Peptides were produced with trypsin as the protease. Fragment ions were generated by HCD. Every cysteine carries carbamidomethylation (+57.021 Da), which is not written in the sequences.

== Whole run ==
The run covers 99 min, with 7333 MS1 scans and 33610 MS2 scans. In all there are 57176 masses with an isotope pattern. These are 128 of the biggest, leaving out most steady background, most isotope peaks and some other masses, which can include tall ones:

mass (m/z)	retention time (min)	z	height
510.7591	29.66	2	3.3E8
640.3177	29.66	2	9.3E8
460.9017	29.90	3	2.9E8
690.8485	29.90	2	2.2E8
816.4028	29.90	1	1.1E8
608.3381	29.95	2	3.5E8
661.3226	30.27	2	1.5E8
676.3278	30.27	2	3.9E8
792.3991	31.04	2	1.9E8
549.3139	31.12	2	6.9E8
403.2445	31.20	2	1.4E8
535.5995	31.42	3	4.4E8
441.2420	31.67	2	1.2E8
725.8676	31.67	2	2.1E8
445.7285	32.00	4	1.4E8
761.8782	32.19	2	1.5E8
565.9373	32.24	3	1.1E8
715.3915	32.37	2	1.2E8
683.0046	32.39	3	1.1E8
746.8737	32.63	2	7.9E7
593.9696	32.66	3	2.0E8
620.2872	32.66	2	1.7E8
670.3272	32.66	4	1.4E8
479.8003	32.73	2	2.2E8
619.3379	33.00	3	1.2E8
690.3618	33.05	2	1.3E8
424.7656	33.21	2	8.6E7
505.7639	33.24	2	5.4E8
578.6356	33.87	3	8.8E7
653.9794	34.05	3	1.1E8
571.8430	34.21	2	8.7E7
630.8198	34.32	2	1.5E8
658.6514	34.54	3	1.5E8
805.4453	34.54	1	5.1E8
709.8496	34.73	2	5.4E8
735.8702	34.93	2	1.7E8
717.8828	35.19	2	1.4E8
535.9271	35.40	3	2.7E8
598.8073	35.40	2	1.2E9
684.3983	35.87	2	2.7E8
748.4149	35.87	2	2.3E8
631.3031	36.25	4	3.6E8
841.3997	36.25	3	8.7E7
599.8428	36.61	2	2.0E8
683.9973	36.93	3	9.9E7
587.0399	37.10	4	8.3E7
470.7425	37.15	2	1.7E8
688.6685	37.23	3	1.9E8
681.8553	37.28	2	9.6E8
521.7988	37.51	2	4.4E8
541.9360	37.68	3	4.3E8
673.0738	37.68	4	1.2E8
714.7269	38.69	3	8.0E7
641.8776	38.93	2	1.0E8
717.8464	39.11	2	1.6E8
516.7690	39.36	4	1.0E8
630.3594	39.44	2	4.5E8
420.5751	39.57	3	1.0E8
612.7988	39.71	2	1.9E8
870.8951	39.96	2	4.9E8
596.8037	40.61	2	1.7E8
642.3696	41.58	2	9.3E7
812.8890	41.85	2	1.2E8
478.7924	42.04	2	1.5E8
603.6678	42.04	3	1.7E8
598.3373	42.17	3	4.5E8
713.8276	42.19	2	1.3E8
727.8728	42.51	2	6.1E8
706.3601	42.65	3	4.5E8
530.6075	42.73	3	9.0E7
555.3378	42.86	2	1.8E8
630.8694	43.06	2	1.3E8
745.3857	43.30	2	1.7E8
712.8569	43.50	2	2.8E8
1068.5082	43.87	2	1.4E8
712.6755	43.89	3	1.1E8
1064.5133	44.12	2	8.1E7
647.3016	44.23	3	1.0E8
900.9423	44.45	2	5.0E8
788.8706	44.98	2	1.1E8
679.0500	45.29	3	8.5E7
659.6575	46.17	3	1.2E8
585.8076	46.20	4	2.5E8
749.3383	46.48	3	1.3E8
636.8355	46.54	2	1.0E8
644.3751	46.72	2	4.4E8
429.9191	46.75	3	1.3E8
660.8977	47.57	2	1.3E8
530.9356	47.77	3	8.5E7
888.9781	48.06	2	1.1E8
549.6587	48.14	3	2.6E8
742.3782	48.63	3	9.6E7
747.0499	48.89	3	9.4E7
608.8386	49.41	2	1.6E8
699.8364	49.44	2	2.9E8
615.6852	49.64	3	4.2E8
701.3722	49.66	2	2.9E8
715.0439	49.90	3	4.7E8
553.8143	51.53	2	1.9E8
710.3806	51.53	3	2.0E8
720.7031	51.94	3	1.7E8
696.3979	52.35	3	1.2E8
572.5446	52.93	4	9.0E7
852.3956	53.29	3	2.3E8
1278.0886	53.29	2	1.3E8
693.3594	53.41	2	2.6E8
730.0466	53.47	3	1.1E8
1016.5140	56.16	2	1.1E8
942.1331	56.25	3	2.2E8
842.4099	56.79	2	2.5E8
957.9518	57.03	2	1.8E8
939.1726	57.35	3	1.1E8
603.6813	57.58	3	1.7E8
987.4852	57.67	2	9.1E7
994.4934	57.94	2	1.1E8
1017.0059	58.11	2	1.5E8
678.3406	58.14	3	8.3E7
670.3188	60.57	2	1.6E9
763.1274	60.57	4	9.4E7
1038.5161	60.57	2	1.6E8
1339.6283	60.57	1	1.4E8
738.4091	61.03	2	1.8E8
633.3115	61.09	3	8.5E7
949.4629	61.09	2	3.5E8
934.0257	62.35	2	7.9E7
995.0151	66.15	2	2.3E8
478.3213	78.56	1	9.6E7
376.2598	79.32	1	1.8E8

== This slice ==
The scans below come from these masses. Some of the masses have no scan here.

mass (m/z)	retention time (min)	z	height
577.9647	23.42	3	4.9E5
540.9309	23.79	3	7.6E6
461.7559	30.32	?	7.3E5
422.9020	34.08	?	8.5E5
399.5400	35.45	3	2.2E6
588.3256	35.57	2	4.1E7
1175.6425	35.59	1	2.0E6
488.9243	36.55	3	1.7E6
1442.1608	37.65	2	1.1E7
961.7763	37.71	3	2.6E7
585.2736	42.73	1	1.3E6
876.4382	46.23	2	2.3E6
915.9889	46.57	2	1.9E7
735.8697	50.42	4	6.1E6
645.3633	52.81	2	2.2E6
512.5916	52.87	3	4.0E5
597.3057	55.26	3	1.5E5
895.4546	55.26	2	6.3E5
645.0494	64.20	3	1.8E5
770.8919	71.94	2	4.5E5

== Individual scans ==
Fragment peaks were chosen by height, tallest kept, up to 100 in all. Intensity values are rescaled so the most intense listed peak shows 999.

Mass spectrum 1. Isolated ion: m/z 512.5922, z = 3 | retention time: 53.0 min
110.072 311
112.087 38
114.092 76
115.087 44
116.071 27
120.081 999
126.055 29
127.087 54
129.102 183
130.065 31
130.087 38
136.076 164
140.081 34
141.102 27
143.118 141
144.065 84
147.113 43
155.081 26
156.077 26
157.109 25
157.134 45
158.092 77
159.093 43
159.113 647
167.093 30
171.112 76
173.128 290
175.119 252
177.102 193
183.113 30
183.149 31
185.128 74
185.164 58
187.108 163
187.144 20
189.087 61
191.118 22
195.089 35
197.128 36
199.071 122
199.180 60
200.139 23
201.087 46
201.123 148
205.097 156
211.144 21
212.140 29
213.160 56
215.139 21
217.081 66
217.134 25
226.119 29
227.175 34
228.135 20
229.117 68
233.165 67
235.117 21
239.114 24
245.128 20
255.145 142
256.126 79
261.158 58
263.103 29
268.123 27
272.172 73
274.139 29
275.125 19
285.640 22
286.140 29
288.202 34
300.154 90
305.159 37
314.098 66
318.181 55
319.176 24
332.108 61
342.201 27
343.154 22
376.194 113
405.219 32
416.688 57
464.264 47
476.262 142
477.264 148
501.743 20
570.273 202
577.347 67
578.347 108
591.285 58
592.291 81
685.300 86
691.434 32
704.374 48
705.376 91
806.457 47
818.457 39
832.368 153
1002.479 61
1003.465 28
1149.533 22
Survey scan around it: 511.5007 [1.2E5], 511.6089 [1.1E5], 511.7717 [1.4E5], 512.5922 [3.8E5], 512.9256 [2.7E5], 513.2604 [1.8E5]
Labelled peaks:
mz,ion
175.119,y1 +R
319.176,y3 +GS
376.194,y4 +G
570.273,y6 +GH
285.640,y6²⁺
685.300,y7 +D
343.154,y7²⁺
832.368,y8 +F
416.688,y8²⁺
1002.479,y10 +GI
501.743,y10²⁺
1149.533,y11 +F
187.108,b2 +SV
274.139,b3 +S
157.109,y1-H2O
158.092,y1-NH3
256.126,b3-H2O
159.113,a2
143.118,int. GI-CO
167.093,int. GH-CO
171.112,int. GI
173.128,int. SL-CO
177.102,int. FG-CO
183.113,int. SL-H2O
195.089,int. GH
201.123,int. SL
205.097,int. FG
233.165,int. LF-CO
261.158,int. LF
263.103,int. FD
318.181,int. LFG
110.072,imm H
112.087,imm R-NH3
120.081,imm F
Candidates, best first:
1. SVSLFGIFDGHGGSR: almost certain

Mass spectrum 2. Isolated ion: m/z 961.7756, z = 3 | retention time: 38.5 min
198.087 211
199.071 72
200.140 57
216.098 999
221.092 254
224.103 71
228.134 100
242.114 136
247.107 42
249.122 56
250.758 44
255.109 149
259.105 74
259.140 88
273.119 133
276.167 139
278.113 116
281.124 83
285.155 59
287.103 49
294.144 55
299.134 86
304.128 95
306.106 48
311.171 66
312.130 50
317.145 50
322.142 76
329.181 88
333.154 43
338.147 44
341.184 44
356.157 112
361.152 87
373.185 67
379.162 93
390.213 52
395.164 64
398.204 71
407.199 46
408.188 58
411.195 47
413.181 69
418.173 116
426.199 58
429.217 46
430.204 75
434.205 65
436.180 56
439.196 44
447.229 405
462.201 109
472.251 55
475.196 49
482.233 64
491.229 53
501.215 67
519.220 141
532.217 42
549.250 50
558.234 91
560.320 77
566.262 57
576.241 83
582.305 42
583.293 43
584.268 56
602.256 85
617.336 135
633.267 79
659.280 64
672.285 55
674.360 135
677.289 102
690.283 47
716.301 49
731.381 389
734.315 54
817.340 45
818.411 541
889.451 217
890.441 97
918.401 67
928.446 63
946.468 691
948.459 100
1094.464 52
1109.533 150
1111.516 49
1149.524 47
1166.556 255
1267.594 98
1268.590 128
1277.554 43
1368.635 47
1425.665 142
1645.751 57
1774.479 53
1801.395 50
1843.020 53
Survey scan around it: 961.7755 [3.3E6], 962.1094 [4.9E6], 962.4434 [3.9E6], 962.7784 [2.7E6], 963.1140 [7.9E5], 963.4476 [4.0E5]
Labelled peaks:
mz,ion
276.167,y2 +TR
390.213,y3 +N
447.229,y4 +G
560.320,y5 +I
617.336,y6 +G
674.360,y7 +G
731.381,y8 +G
818.411,y9 +S
889.451,y10 +A
946.468,y11 +G
1109.533,y12 +Y
1166.556,y13 +G
1267.594,y14 +T
1368.635,y15 +T
1425.665,y16 +G
1645.751,y18 +GY
216.098,b2 +TN
329.181,b3 +I
259.140,y2-NH3
373.185,y3-NH3
429.217,y4-H2O
430.204,y4-NH3
928.446,y11-H2O
1149.524,y13-NH3
198.087,b2-H2O
199.071,b2-NH3
311.171,b3-H2O
426.199,b5-NH3
583.293,b7-H2O
584.268,b7-NH3
1277.554,b15-H2O
200.140,int. NI-CO
221.092,int. GY
228.134,int. NI
255.109,int. GNT-H2O
259.105,int. SGGG
273.119,int. GNT
278.113,int. GYG
285.155,int. NIG
304.128,int. TGY-H2O
317.145,int. GTGT
322.142,int. TGY
379.162,int. GTGY
1268.590,y14 iso1
Candidates, best first:
1. TNIGGTGYGTGTGTGYGTTGYGASGGGIGNTR: almost certain

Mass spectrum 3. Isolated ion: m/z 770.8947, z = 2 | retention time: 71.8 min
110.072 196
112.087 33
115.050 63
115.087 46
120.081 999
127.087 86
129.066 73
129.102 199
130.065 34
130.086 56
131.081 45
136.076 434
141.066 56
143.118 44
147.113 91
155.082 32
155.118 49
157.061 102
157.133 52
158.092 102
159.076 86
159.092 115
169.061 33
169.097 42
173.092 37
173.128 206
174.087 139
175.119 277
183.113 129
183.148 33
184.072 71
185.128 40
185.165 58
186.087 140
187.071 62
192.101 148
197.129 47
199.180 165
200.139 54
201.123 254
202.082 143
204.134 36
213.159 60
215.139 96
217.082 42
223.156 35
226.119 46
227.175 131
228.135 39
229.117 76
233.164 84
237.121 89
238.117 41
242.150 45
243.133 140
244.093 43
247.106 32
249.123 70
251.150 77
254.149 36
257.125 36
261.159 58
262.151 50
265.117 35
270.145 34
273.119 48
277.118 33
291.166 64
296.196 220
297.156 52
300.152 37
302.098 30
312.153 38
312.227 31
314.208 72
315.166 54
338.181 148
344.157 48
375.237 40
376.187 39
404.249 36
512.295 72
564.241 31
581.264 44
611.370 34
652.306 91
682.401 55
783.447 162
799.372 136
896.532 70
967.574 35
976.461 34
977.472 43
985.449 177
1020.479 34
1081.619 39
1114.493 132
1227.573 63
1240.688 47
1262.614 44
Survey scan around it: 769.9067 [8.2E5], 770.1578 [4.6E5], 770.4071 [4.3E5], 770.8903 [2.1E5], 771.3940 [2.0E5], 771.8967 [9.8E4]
Labelled peaks:
mz,ion
175.119,y1 +R
338.181,y2 +Y
581.264,y4 +NE
652.306,y5 +A
799.372,y6 +F
985.449,y7 +W
1114.493,y8 +E
1227.573,y9 +L
201.123,b2 +LS
314.208,b3 +L
158.092,y1-NH3
564.241,y4-NH3
183.113,b2-H2O
296.196,b3-H2O
173.128,a2
186.087,int. AN
199.180,int. LL-CO
215.139,int. LE-CO
227.175,int. LL
243.133,int. LE
244.093,int. NE
112.087,imm R-NH3
120.081,imm F
136.076,imm Y
159.092,imm W
Candidates, best first:
1. LSLLEWFANEYR: almost certain
Probable co-eluting peptide: NSIDAVSDRDFLLEFLSANAITAVHLSR [z=4] - b2 202.082, y2 262.151, b3 315.166, y3 375.237, y4 512.295, y6 682.401, y7 783.447, y8 896.532

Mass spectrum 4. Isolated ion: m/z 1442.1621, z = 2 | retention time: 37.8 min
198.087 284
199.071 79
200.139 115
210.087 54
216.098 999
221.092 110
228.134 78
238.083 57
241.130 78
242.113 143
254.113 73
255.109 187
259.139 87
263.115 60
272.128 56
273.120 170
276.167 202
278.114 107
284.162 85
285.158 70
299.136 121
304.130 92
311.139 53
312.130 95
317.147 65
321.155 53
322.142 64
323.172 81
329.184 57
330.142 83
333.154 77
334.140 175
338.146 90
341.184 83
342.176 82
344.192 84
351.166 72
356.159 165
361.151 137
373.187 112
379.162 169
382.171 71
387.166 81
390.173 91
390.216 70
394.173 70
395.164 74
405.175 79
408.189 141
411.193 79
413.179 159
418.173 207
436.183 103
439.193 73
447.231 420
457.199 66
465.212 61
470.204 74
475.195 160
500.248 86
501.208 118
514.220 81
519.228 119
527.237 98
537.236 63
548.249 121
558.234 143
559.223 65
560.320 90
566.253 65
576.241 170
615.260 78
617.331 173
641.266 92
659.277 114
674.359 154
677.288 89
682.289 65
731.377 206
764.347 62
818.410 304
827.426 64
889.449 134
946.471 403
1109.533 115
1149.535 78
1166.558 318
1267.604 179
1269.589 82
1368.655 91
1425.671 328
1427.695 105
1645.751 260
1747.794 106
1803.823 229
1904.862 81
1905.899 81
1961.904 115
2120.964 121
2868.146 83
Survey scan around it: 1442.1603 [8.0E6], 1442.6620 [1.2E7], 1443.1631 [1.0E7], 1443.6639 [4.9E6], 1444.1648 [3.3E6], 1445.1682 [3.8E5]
The same neutral mass as scan 2, in a different charge state. Recurring here: that scan's y10, y11, y12, y13, y14, y15, y16 and y18.
Labelled peaks:
mz,ion
276.167,y2 +TR
447.231,y4 +GN
560.320,y5 +I
617.331,y6 +G
674.359,y7 +G
731.377,y8 +G
818.410,y9 +S
889.449,y10 +A
946.471,y11 +G
1109.533,y12 +Y
1166.558,y13 +G
1267.604,y14 +T
1368.655,y15 +T
1425.671,y16 +G
1645.751,y18 +GY
1803.823,y20 +GT
1904.862,y21 +T
1961.904,y22 +G
216.098,b2 +TN
329.184,b3 +I
764.347,b8
259.139,y2-NH3
373.187,y3-NH3
1149.535,y13-NH3
198.087,b2-H2O
199.071,b2-NH3
200.139,int. NI-CO
221.092,int. GY
228.134,int. NI
255.109,int. GNT-H2O
273.120,int. GNT
278.114,int. GYG
285.158,int. NIG
304.130,int. TGY-H2O
317.147,int. GTGT
322.142,int. TGY
342.176,int. NIGG
379.162,int. GTGY
Candidates, best first:
1. TNIGGTGYGTGTGTGYGTTGYGASGGGIGNTR: almost certain

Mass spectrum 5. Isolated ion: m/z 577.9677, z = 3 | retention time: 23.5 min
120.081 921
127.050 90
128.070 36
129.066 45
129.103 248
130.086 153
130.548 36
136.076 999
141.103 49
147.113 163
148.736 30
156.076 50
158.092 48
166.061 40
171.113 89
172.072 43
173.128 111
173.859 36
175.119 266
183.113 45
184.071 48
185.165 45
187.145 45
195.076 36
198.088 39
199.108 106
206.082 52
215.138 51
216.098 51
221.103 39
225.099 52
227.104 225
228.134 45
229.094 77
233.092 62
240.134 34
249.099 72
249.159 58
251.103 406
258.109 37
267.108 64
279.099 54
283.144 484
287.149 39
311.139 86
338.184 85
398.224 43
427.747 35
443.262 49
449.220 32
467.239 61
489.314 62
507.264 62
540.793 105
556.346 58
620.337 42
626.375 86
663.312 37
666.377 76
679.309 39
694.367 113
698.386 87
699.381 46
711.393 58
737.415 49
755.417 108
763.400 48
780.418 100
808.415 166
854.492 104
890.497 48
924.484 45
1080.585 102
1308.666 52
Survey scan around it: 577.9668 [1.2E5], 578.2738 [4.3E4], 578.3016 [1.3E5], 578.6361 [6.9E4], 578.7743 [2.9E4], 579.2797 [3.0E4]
Labelled peaks: no ion series assigned
Candidates, best first: no reliable match
Part of the spectrum fits: RFYLGGNPEVEHSVK [z=3] - y1 147.113, b3 467.239, b6 694.367, y6 698.386, b7 808.415, y8 924.484

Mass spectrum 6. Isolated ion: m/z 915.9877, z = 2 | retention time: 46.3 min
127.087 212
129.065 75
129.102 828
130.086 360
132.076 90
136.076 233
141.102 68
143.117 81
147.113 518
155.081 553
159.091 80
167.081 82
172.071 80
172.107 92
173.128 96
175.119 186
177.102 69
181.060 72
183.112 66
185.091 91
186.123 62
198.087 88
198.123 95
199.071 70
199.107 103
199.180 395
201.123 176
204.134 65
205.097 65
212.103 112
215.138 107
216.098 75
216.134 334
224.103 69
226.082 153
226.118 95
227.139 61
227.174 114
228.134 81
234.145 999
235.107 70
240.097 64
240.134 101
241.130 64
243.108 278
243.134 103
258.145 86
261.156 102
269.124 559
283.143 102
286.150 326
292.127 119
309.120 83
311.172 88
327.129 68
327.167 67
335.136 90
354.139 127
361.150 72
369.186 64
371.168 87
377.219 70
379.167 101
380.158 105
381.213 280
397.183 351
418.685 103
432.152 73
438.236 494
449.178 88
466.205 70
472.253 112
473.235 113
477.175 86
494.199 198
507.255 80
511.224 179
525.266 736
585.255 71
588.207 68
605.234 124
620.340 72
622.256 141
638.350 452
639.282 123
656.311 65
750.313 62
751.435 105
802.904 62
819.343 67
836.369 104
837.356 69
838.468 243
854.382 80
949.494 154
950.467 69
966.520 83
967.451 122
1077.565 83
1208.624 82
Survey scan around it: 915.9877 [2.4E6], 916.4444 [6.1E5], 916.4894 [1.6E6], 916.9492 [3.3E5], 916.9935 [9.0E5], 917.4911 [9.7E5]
Labelled peaks: no ion series assigned
Candidates, best first: unassigned

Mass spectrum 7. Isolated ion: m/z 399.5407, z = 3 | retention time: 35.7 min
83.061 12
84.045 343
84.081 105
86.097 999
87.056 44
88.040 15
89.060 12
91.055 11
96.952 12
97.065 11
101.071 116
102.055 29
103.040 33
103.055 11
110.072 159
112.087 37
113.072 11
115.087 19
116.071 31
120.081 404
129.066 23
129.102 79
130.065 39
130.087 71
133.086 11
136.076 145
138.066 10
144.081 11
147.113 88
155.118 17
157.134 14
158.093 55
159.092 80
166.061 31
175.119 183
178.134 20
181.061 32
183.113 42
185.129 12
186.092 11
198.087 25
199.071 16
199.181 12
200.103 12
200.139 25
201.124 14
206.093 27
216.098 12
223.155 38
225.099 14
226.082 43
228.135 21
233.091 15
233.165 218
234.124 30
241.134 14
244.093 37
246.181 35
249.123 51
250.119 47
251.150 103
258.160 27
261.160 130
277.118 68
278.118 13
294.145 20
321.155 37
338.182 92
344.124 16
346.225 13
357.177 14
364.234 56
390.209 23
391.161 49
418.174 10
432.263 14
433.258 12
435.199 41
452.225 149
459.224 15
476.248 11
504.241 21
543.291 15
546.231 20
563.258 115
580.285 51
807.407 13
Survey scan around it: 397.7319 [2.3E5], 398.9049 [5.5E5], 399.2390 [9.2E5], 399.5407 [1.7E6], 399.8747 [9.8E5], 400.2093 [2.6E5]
Labelled peaks:
mz,ion
175.119,y1 +R
338.182,y2 +Y
452.225,y3 +N
580.285,y4 +Q
807.407,y6 +NL
261.160,b2 +IF
504.241,b4 +EN
158.093,y1-NH3
321.155,y2-NH3
435.199,y3-NH3
563.258,y4-NH3
233.165,a2
476.248,a4
200.139,int. NL-CO
216.098,int. EN-CO
226.082,int. EN-H2O
228.135,int. NL
244.093,int. EN
249.123,int. FE-CO
277.118,int. FE
357.177,int. ENL
391.161,int. FEN
84.045,imm E-H2O
86.097,imm L/I
87.056,imm N
101.071,imm Q
102.055,imm E
112.087,imm R-NH3
120.081,imm F
136.076,imm Y
Candidates, best first:
1. IFENLQNYR: about even
2. LFENLQNYR: about even
The sequence fits with Ile and with Leu.

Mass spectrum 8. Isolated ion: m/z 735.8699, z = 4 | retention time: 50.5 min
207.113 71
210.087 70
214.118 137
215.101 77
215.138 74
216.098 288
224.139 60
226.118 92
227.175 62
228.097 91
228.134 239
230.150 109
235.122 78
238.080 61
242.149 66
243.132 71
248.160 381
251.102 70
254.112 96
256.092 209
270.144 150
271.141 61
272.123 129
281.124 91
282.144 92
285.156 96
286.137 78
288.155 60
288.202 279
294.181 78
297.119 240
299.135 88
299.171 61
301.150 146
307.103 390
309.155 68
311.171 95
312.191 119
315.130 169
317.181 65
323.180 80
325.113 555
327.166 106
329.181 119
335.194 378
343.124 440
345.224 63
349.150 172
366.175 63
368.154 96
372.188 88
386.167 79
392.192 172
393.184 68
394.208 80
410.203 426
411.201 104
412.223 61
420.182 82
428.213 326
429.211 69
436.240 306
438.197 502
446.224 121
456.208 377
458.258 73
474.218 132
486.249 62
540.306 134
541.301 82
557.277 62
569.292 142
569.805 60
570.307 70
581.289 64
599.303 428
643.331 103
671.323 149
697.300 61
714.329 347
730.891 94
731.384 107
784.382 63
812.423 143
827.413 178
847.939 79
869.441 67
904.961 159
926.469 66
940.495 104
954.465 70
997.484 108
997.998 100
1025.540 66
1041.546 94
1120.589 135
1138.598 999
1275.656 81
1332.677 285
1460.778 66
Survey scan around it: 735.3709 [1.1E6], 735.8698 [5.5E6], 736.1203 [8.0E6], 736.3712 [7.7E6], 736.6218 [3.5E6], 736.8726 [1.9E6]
Labelled peaks: no ion series assigned
Candidates, best first: unassigned

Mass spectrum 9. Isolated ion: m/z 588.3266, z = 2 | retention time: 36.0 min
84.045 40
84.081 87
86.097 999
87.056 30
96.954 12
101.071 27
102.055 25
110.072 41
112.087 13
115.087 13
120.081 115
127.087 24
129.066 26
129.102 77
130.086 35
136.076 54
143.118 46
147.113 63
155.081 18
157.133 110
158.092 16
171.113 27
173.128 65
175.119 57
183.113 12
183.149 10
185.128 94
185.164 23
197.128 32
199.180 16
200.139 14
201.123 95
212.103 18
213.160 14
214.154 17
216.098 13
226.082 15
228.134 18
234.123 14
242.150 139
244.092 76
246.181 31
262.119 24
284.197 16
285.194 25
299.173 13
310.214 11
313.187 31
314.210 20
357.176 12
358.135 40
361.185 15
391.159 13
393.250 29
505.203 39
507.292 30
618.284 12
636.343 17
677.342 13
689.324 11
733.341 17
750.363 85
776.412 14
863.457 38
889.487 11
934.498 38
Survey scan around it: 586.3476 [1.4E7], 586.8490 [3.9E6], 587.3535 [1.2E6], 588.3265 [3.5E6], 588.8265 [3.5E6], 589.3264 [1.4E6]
Labelled peaks:
mz,ion
147.113,y1 +K
246.181,y2 +V
393.250,y3 +F
507.292,y4 +N
863.457,y7 +LNE
934.498,y8 +A
129.066,b2 +AG
242.150,b3 +I
313.187,b4 +A
129.102,y1-H2O
130.086,y1-NH3
101.071,a2
214.154,a3
285.194,a4
143.118,int. GI-CO
157.133,int. IA-CO
171.113,int. GI
185.128,int. IA
200.139,int. LN-CO
216.098,int. NE-CO
226.082,int. NE-H2O
228.134,int. LN
234.123,int. NF-CO
244.092,int. NE
262.119,int. NF
299.173,int. ALN
357.176,int. LNE
358.135,int. NEN
361.185,int. NFV
391.159,int. ENF
505.203,int. NENF
84.045,imm E-H2O
84.081,imm K-NH3
86.097,imm L/I
87.056,imm N
102.055,imm E
120.081,imm F
Candidates, best first:
1. AGIALNENFVK: almost certain

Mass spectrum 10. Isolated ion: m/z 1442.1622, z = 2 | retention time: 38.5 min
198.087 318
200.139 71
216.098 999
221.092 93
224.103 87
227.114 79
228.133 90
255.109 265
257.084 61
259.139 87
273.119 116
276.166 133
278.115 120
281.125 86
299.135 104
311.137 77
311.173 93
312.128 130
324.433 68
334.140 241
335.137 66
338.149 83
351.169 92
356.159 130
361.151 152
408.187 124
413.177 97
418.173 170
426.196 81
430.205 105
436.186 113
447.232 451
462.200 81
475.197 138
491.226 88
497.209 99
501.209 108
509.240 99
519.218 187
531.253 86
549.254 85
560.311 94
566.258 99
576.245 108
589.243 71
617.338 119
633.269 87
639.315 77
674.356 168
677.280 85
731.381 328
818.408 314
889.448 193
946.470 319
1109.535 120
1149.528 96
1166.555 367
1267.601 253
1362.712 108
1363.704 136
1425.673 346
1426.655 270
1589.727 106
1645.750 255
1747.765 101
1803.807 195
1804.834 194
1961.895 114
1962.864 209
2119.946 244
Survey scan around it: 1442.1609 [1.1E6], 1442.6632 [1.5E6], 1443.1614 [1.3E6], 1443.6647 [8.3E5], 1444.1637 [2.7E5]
Same precursor as scan 4. The peaks in common include that scan's y11, y12, y13, y14, y16, y18, y20 and y22.
Labelled peaks:
mz,ion
276.166,y2 +TR
447.232,y4 +GN
560.311,y5 +I
617.338,y6 +G
674.356,y7 +G
731.381,y8 +G
818.408,y9 +S
889.448,y10 +A
946.470,y11 +G
1109.535,y12 +Y
1166.555,y13 +G
1267.601,y14 +T
1425.673,y16 +GT
1645.750,y18 +GY
1803.807,y20 +GT
1961.895,y22 +GT
2119.946,y24 +GT
216.098,b2 +TN
259.139,y2-NH3
430.205,y4-NH3
1149.528,y13-NH3
198.087,b2-H2O
311.173,b3-H2O
426.196,b5-NH3
200.139,int. NI-CO
221.092,int. GY
228.133,int. NI
255.109,int. GNT-H2O
273.119,int. GNT
278.115,int. GYG
Candidates, best first:
1. TNIGGTGYGTGTGTGYGTTGYGASGGGIGNTR: almost certain

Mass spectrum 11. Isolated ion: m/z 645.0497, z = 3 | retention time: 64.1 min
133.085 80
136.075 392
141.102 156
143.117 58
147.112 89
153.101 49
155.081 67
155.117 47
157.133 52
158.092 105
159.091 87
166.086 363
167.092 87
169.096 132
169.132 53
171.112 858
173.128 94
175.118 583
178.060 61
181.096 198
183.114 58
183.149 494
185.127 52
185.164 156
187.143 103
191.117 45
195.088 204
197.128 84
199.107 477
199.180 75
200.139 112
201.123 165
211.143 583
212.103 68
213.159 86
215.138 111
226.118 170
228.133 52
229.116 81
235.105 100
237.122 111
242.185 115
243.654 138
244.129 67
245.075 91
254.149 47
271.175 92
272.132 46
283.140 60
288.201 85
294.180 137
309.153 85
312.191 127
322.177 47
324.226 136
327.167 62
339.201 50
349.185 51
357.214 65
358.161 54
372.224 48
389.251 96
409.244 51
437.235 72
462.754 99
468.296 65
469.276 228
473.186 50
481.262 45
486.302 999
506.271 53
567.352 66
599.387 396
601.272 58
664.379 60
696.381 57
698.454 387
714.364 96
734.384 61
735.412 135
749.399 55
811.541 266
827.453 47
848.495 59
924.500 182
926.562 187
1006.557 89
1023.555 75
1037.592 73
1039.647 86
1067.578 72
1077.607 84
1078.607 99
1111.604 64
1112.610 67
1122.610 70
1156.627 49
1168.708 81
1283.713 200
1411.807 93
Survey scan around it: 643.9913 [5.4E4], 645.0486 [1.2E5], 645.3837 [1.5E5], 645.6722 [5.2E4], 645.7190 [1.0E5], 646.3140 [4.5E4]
Labelled peaks:
mz,ion
175.118,y1 +R
288.201,y2 +I
389.251,y3 +T
486.302,y4 +P
243.654,y4²⁺
599.387,y5 +I
698.454,y6 +V
811.541,y7 +I
926.562,y8 +D
1039.647,y9 +L
1283.713,y11 +DE
1411.807,y12 +K
199.107,b2 +PT
409.244,b4 +PL
1122.610,b10
158.092,y1-NH3
271.175,y2-NH3
372.224,y3-NH3
468.296,y4-H2O
469.276,y4-NH3
181.096,b2-H2O
171.112,a2
183.149,int. PL-CO
185.164,int. IV-CO
187.143,int. TI-CO
197.128,int. TI-H2O
201.123,int. LD-CO
211.143,int. PL
213.159,int. IV
215.138,int. TI
229.116,int. LD
242.185,int. LK
244.129,int. KD
245.075,int. DE
294.180,int. TPL-H2O
312.191,int. TPL
324.226,int. PLL
357.214,int. LKD
358.161,int. DEL
473.186,int. DELD
567.352,int. PLLKD
Candidates, best first:
1. PTPLLKDELDIVIPTIR: highly likely
2. PTLPLKDELDIVIPTIR: less likely
These differ by one swap of neighbours.

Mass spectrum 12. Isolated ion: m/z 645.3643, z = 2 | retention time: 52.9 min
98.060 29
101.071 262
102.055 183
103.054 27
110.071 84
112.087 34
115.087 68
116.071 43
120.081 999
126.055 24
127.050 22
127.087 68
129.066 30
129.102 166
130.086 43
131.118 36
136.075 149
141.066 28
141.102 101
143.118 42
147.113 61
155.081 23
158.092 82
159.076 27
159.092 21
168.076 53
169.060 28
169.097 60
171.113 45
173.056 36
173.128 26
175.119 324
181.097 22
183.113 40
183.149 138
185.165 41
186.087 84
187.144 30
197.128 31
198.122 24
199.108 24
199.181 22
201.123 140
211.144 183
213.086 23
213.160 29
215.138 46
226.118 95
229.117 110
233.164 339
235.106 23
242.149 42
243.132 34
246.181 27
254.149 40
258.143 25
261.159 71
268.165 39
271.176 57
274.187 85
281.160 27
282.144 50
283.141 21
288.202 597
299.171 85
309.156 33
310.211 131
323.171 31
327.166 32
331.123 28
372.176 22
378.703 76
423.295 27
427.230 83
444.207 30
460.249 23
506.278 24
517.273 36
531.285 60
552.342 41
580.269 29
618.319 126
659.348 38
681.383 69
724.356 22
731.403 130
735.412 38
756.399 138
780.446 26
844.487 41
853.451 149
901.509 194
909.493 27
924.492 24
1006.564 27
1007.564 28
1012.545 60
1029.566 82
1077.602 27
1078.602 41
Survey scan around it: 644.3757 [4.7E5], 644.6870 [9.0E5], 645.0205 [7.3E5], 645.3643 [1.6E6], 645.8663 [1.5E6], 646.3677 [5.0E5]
Labelled peaks:
mz,ion
175.119,y1 +R
288.202,y2 +I
517.273,y4 +ND
618.319,y5 +T
731.403,y6 +L
844.487,y7 +L
901.509,y8 +G
1029.566,y9 +Q
261.159,b2 +FL
158.092,y1-NH3
271.176,y2-NH3
1012.545,y9-NH3
506.278,y9-H2O²⁺
233.164,a2
143.118,int. GL-CO
171.113,int. GL
186.087,int. QG
187.144,int. LT-CO
197.128,int. LT-H2O
201.123,int. DI-CO
215.138,int. LT
229.117,int. DI
242.149,int. LQ
299.171,int. LQG
331.123,int. TND
444.207,int. LTND
101.071,imm Q
112.087,imm R-NH3
120.081,imm F
Candidates, best first:
1. FLQGLLTNDIR: almost certain

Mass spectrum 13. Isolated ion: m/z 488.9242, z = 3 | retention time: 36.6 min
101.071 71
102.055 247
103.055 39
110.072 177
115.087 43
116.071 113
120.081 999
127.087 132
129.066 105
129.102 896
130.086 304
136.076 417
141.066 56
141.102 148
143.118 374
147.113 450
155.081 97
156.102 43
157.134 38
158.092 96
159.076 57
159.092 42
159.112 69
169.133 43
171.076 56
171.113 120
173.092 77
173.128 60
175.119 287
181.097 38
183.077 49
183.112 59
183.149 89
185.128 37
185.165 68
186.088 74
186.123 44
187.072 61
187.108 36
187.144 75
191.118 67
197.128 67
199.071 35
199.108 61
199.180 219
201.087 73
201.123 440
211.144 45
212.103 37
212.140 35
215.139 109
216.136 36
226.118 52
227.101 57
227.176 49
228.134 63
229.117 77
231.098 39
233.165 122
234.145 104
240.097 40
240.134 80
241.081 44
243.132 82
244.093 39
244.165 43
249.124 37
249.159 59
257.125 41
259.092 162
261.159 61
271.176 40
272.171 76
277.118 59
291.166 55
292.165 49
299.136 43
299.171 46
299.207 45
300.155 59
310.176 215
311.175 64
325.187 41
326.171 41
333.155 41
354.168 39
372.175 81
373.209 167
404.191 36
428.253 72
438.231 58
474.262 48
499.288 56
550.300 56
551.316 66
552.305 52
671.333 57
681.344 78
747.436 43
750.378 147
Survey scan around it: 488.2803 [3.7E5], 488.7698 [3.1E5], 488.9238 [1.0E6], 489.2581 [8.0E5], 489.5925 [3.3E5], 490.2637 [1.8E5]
Labelled peaks:
mz,ion
147.113,y1 +K
310.176,y2 +Y
552.305,y4 +EL
681.344,y5 +E
186.123,b2 +KG
299.207,b3 +I
428.253,b4 +E
499.288,b5 +A
671.333,b7 +DG
129.102,y1-H2O
130.086,y1-NH3
292.165,y2-H2O
141.102,b3-H2O²⁺
102.055,imm E
136.076,imm Y
Candidates, best first:
1. KGIEADGIEELYK: about even
2. KGIEADGLEELYK: about even
The sequence fits with Ile and with Leu.

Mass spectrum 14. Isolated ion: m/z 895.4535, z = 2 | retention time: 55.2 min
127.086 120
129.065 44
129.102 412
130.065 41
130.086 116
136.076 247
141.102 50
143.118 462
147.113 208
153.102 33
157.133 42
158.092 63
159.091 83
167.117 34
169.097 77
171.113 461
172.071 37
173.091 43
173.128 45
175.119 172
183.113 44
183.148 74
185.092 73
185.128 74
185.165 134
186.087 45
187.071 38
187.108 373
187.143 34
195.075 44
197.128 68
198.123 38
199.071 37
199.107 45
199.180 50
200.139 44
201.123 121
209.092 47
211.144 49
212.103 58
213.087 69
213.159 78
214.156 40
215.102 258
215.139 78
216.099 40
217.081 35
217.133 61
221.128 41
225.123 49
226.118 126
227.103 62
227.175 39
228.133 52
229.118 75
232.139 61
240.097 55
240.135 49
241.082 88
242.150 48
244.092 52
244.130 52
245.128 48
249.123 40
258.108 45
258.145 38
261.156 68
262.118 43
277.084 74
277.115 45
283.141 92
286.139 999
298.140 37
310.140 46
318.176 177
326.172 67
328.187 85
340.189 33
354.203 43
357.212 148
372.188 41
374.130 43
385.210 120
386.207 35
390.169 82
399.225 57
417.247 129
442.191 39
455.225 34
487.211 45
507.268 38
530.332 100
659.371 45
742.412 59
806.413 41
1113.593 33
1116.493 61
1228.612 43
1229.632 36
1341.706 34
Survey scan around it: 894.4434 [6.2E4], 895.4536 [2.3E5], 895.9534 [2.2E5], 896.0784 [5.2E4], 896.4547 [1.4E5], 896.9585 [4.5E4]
Labelled peaks:
mz,ion
147.113,y1 +K
261.156,y2 +N
318.176,y3 +G
417.247,y4 +V
530.332,y5 +L
659.371,y6 +E
806.413,y7 +M(+15.99)
171.113,b2 +AV
286.139,b3 +D
385.210,b4 +V
129.102,y1-H2O
130.086,y1-NH3
244.130,y2-NH3
742.412,y7-CH4SO
1113.593,y11-CH4SO
1228.612,y12-CH4SO
1341.706,y13-CH4SO
153.102,b2-H2O
143.118,a2
258.145,a3
357.212,a4
328.187,int. DVL
372.188,int. GSNI
374.130,int. DGSN
390.169,int. IM(+15.99)E
399.225,int. ELVG
Candidates, best first:
1. AVDVLDGSNIM(+15.99)ELVGNK: almost certain

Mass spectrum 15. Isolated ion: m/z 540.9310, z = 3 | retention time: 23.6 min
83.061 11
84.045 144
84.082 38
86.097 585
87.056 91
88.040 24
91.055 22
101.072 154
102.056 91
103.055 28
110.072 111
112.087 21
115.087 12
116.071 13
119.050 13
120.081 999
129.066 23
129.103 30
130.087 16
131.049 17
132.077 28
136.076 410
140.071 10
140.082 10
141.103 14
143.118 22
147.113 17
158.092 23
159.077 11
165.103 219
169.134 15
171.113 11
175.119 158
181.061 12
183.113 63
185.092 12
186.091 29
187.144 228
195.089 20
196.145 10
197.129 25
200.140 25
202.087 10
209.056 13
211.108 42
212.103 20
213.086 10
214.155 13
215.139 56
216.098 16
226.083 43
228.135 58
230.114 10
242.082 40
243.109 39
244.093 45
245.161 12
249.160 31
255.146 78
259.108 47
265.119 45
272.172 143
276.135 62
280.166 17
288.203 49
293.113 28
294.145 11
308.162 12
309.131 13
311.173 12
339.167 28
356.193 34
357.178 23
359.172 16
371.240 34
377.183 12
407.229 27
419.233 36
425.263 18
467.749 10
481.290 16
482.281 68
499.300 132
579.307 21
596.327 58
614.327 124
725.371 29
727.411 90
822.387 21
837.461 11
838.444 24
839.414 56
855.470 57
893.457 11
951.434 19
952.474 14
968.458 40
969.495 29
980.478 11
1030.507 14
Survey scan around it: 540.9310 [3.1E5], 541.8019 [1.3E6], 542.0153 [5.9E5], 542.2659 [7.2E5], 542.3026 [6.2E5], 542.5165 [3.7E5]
Labelled peaks:
mz,ion
175.119,y1 +R
288.203,y2 +I
425.263,y3 +H
482.281,y4 +G
596.327,y5 +N
725.371,y6 +E
839.414,y7 +N
968.458,y8 +E
276.135,b2 +FQ
377.183,b3 +T
158.092,y1-NH3
579.307,y5-NH3
822.387,y7-NH3
951.434,y8-NH3
259.108,b2-NH3
359.172,b3-H2O
187.144,int. TL-CO
195.089,int. GH
197.129,int. TL-H2O
212.103,int. QT-H2O
215.139,int. TL
216.098,int. EN-CO
226.083,int. EN-H2O
230.114,int. QT
244.093,int. EN
265.119,int. YE-CO
293.113,int. YE
309.131,int. NGH
84.045,imm E-H2O
86.097,imm L/I
87.056,imm N
101.072,imm Q
102.056,imm E
110.072,imm H
112.087,imm R-NH3
120.081,imm F
136.076,imm Y
Candidates, best first:
1. FQTLYENENGHIR: almost certain
Probable co-eluting peptide: LNQLDQVPR [z=2] - b2 228.135, y2 272.172, b3 356.193, y3 371.240, y4 499.300, y5 614.327, y6 727.411, y7 855.470

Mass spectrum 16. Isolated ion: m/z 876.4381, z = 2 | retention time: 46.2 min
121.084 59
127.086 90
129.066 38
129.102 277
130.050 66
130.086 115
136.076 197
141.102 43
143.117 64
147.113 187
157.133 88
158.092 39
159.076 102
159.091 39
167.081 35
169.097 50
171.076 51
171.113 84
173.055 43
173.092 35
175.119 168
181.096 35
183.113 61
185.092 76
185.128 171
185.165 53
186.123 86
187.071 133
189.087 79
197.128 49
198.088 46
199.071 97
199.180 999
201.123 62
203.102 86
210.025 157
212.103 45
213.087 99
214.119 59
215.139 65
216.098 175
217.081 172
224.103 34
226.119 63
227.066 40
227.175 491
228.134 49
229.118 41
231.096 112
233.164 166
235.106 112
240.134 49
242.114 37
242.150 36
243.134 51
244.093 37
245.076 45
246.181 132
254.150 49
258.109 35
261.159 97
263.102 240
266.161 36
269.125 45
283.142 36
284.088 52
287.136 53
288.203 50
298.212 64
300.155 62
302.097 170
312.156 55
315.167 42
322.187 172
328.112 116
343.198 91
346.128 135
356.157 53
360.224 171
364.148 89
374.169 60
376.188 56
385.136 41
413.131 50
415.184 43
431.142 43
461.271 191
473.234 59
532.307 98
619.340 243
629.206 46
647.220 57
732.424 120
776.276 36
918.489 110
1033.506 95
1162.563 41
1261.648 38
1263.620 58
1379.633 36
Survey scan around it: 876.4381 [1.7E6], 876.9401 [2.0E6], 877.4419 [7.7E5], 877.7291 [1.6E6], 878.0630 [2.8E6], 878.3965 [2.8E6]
Labelled peaks:
mz,ion
147.113,y1 +K
246.181,y2 +V
360.224,y3 +N
461.271,y4 +T
532.307,y5 +A
619.340,y6 +S
732.424,y7 +I
918.489,y9 +GE
1033.506,y10 +D
1162.563,y11 +E
227.175,b2 +IL
129.102,y1-H2O
130.086,y1-NH3
343.198,y3-NH3
199.180,a2
269.125,int. ATN-H2O
284.088,int. EDG-H2O
287.136,int. ATN
300.155,int. GEI
302.097,int. EDG
315.167,int. TNV
364.148,int. FDT
374.169,int. SATN
376.188,int. LFD
415.184,int. DGEI
431.142,int. EDGE
Candidates, best first:
1. ILFDTEDGEISATNVK: almost certain

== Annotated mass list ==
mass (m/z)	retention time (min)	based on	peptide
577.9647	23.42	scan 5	unknown
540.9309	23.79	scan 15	FQTLYENENGHIR
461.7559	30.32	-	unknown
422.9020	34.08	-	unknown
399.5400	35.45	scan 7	IFENLQNYR (I or L uncertain)
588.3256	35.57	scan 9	AGIALNENFVK
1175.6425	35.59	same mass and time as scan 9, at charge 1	AGIALNENFVK
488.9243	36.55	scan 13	KGIEADGIEELYK (I or L uncertain)
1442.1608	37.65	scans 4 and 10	TNIGGTGYGTGTGTGYGTTGYGASGGGIGNTR
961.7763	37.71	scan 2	TNIGGTGYGTGTGTGYGTTGYGASGGGIGNTR
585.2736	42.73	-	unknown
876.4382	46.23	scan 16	ILFDTEDGEISATNVK
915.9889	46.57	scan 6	unknown
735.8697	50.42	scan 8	unknown
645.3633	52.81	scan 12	FLQGLLTNDIR
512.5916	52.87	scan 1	SVSLFGIFDGHGGSR
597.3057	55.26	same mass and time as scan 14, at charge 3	AVDVLDGSNIM(+15.99)ELVGNK
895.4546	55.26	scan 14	AVDVLDGSNIM(+15.99)ELVGNK
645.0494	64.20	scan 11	PTPLLKDELDIVIPTIR
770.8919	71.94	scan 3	LSLLEWFANEYR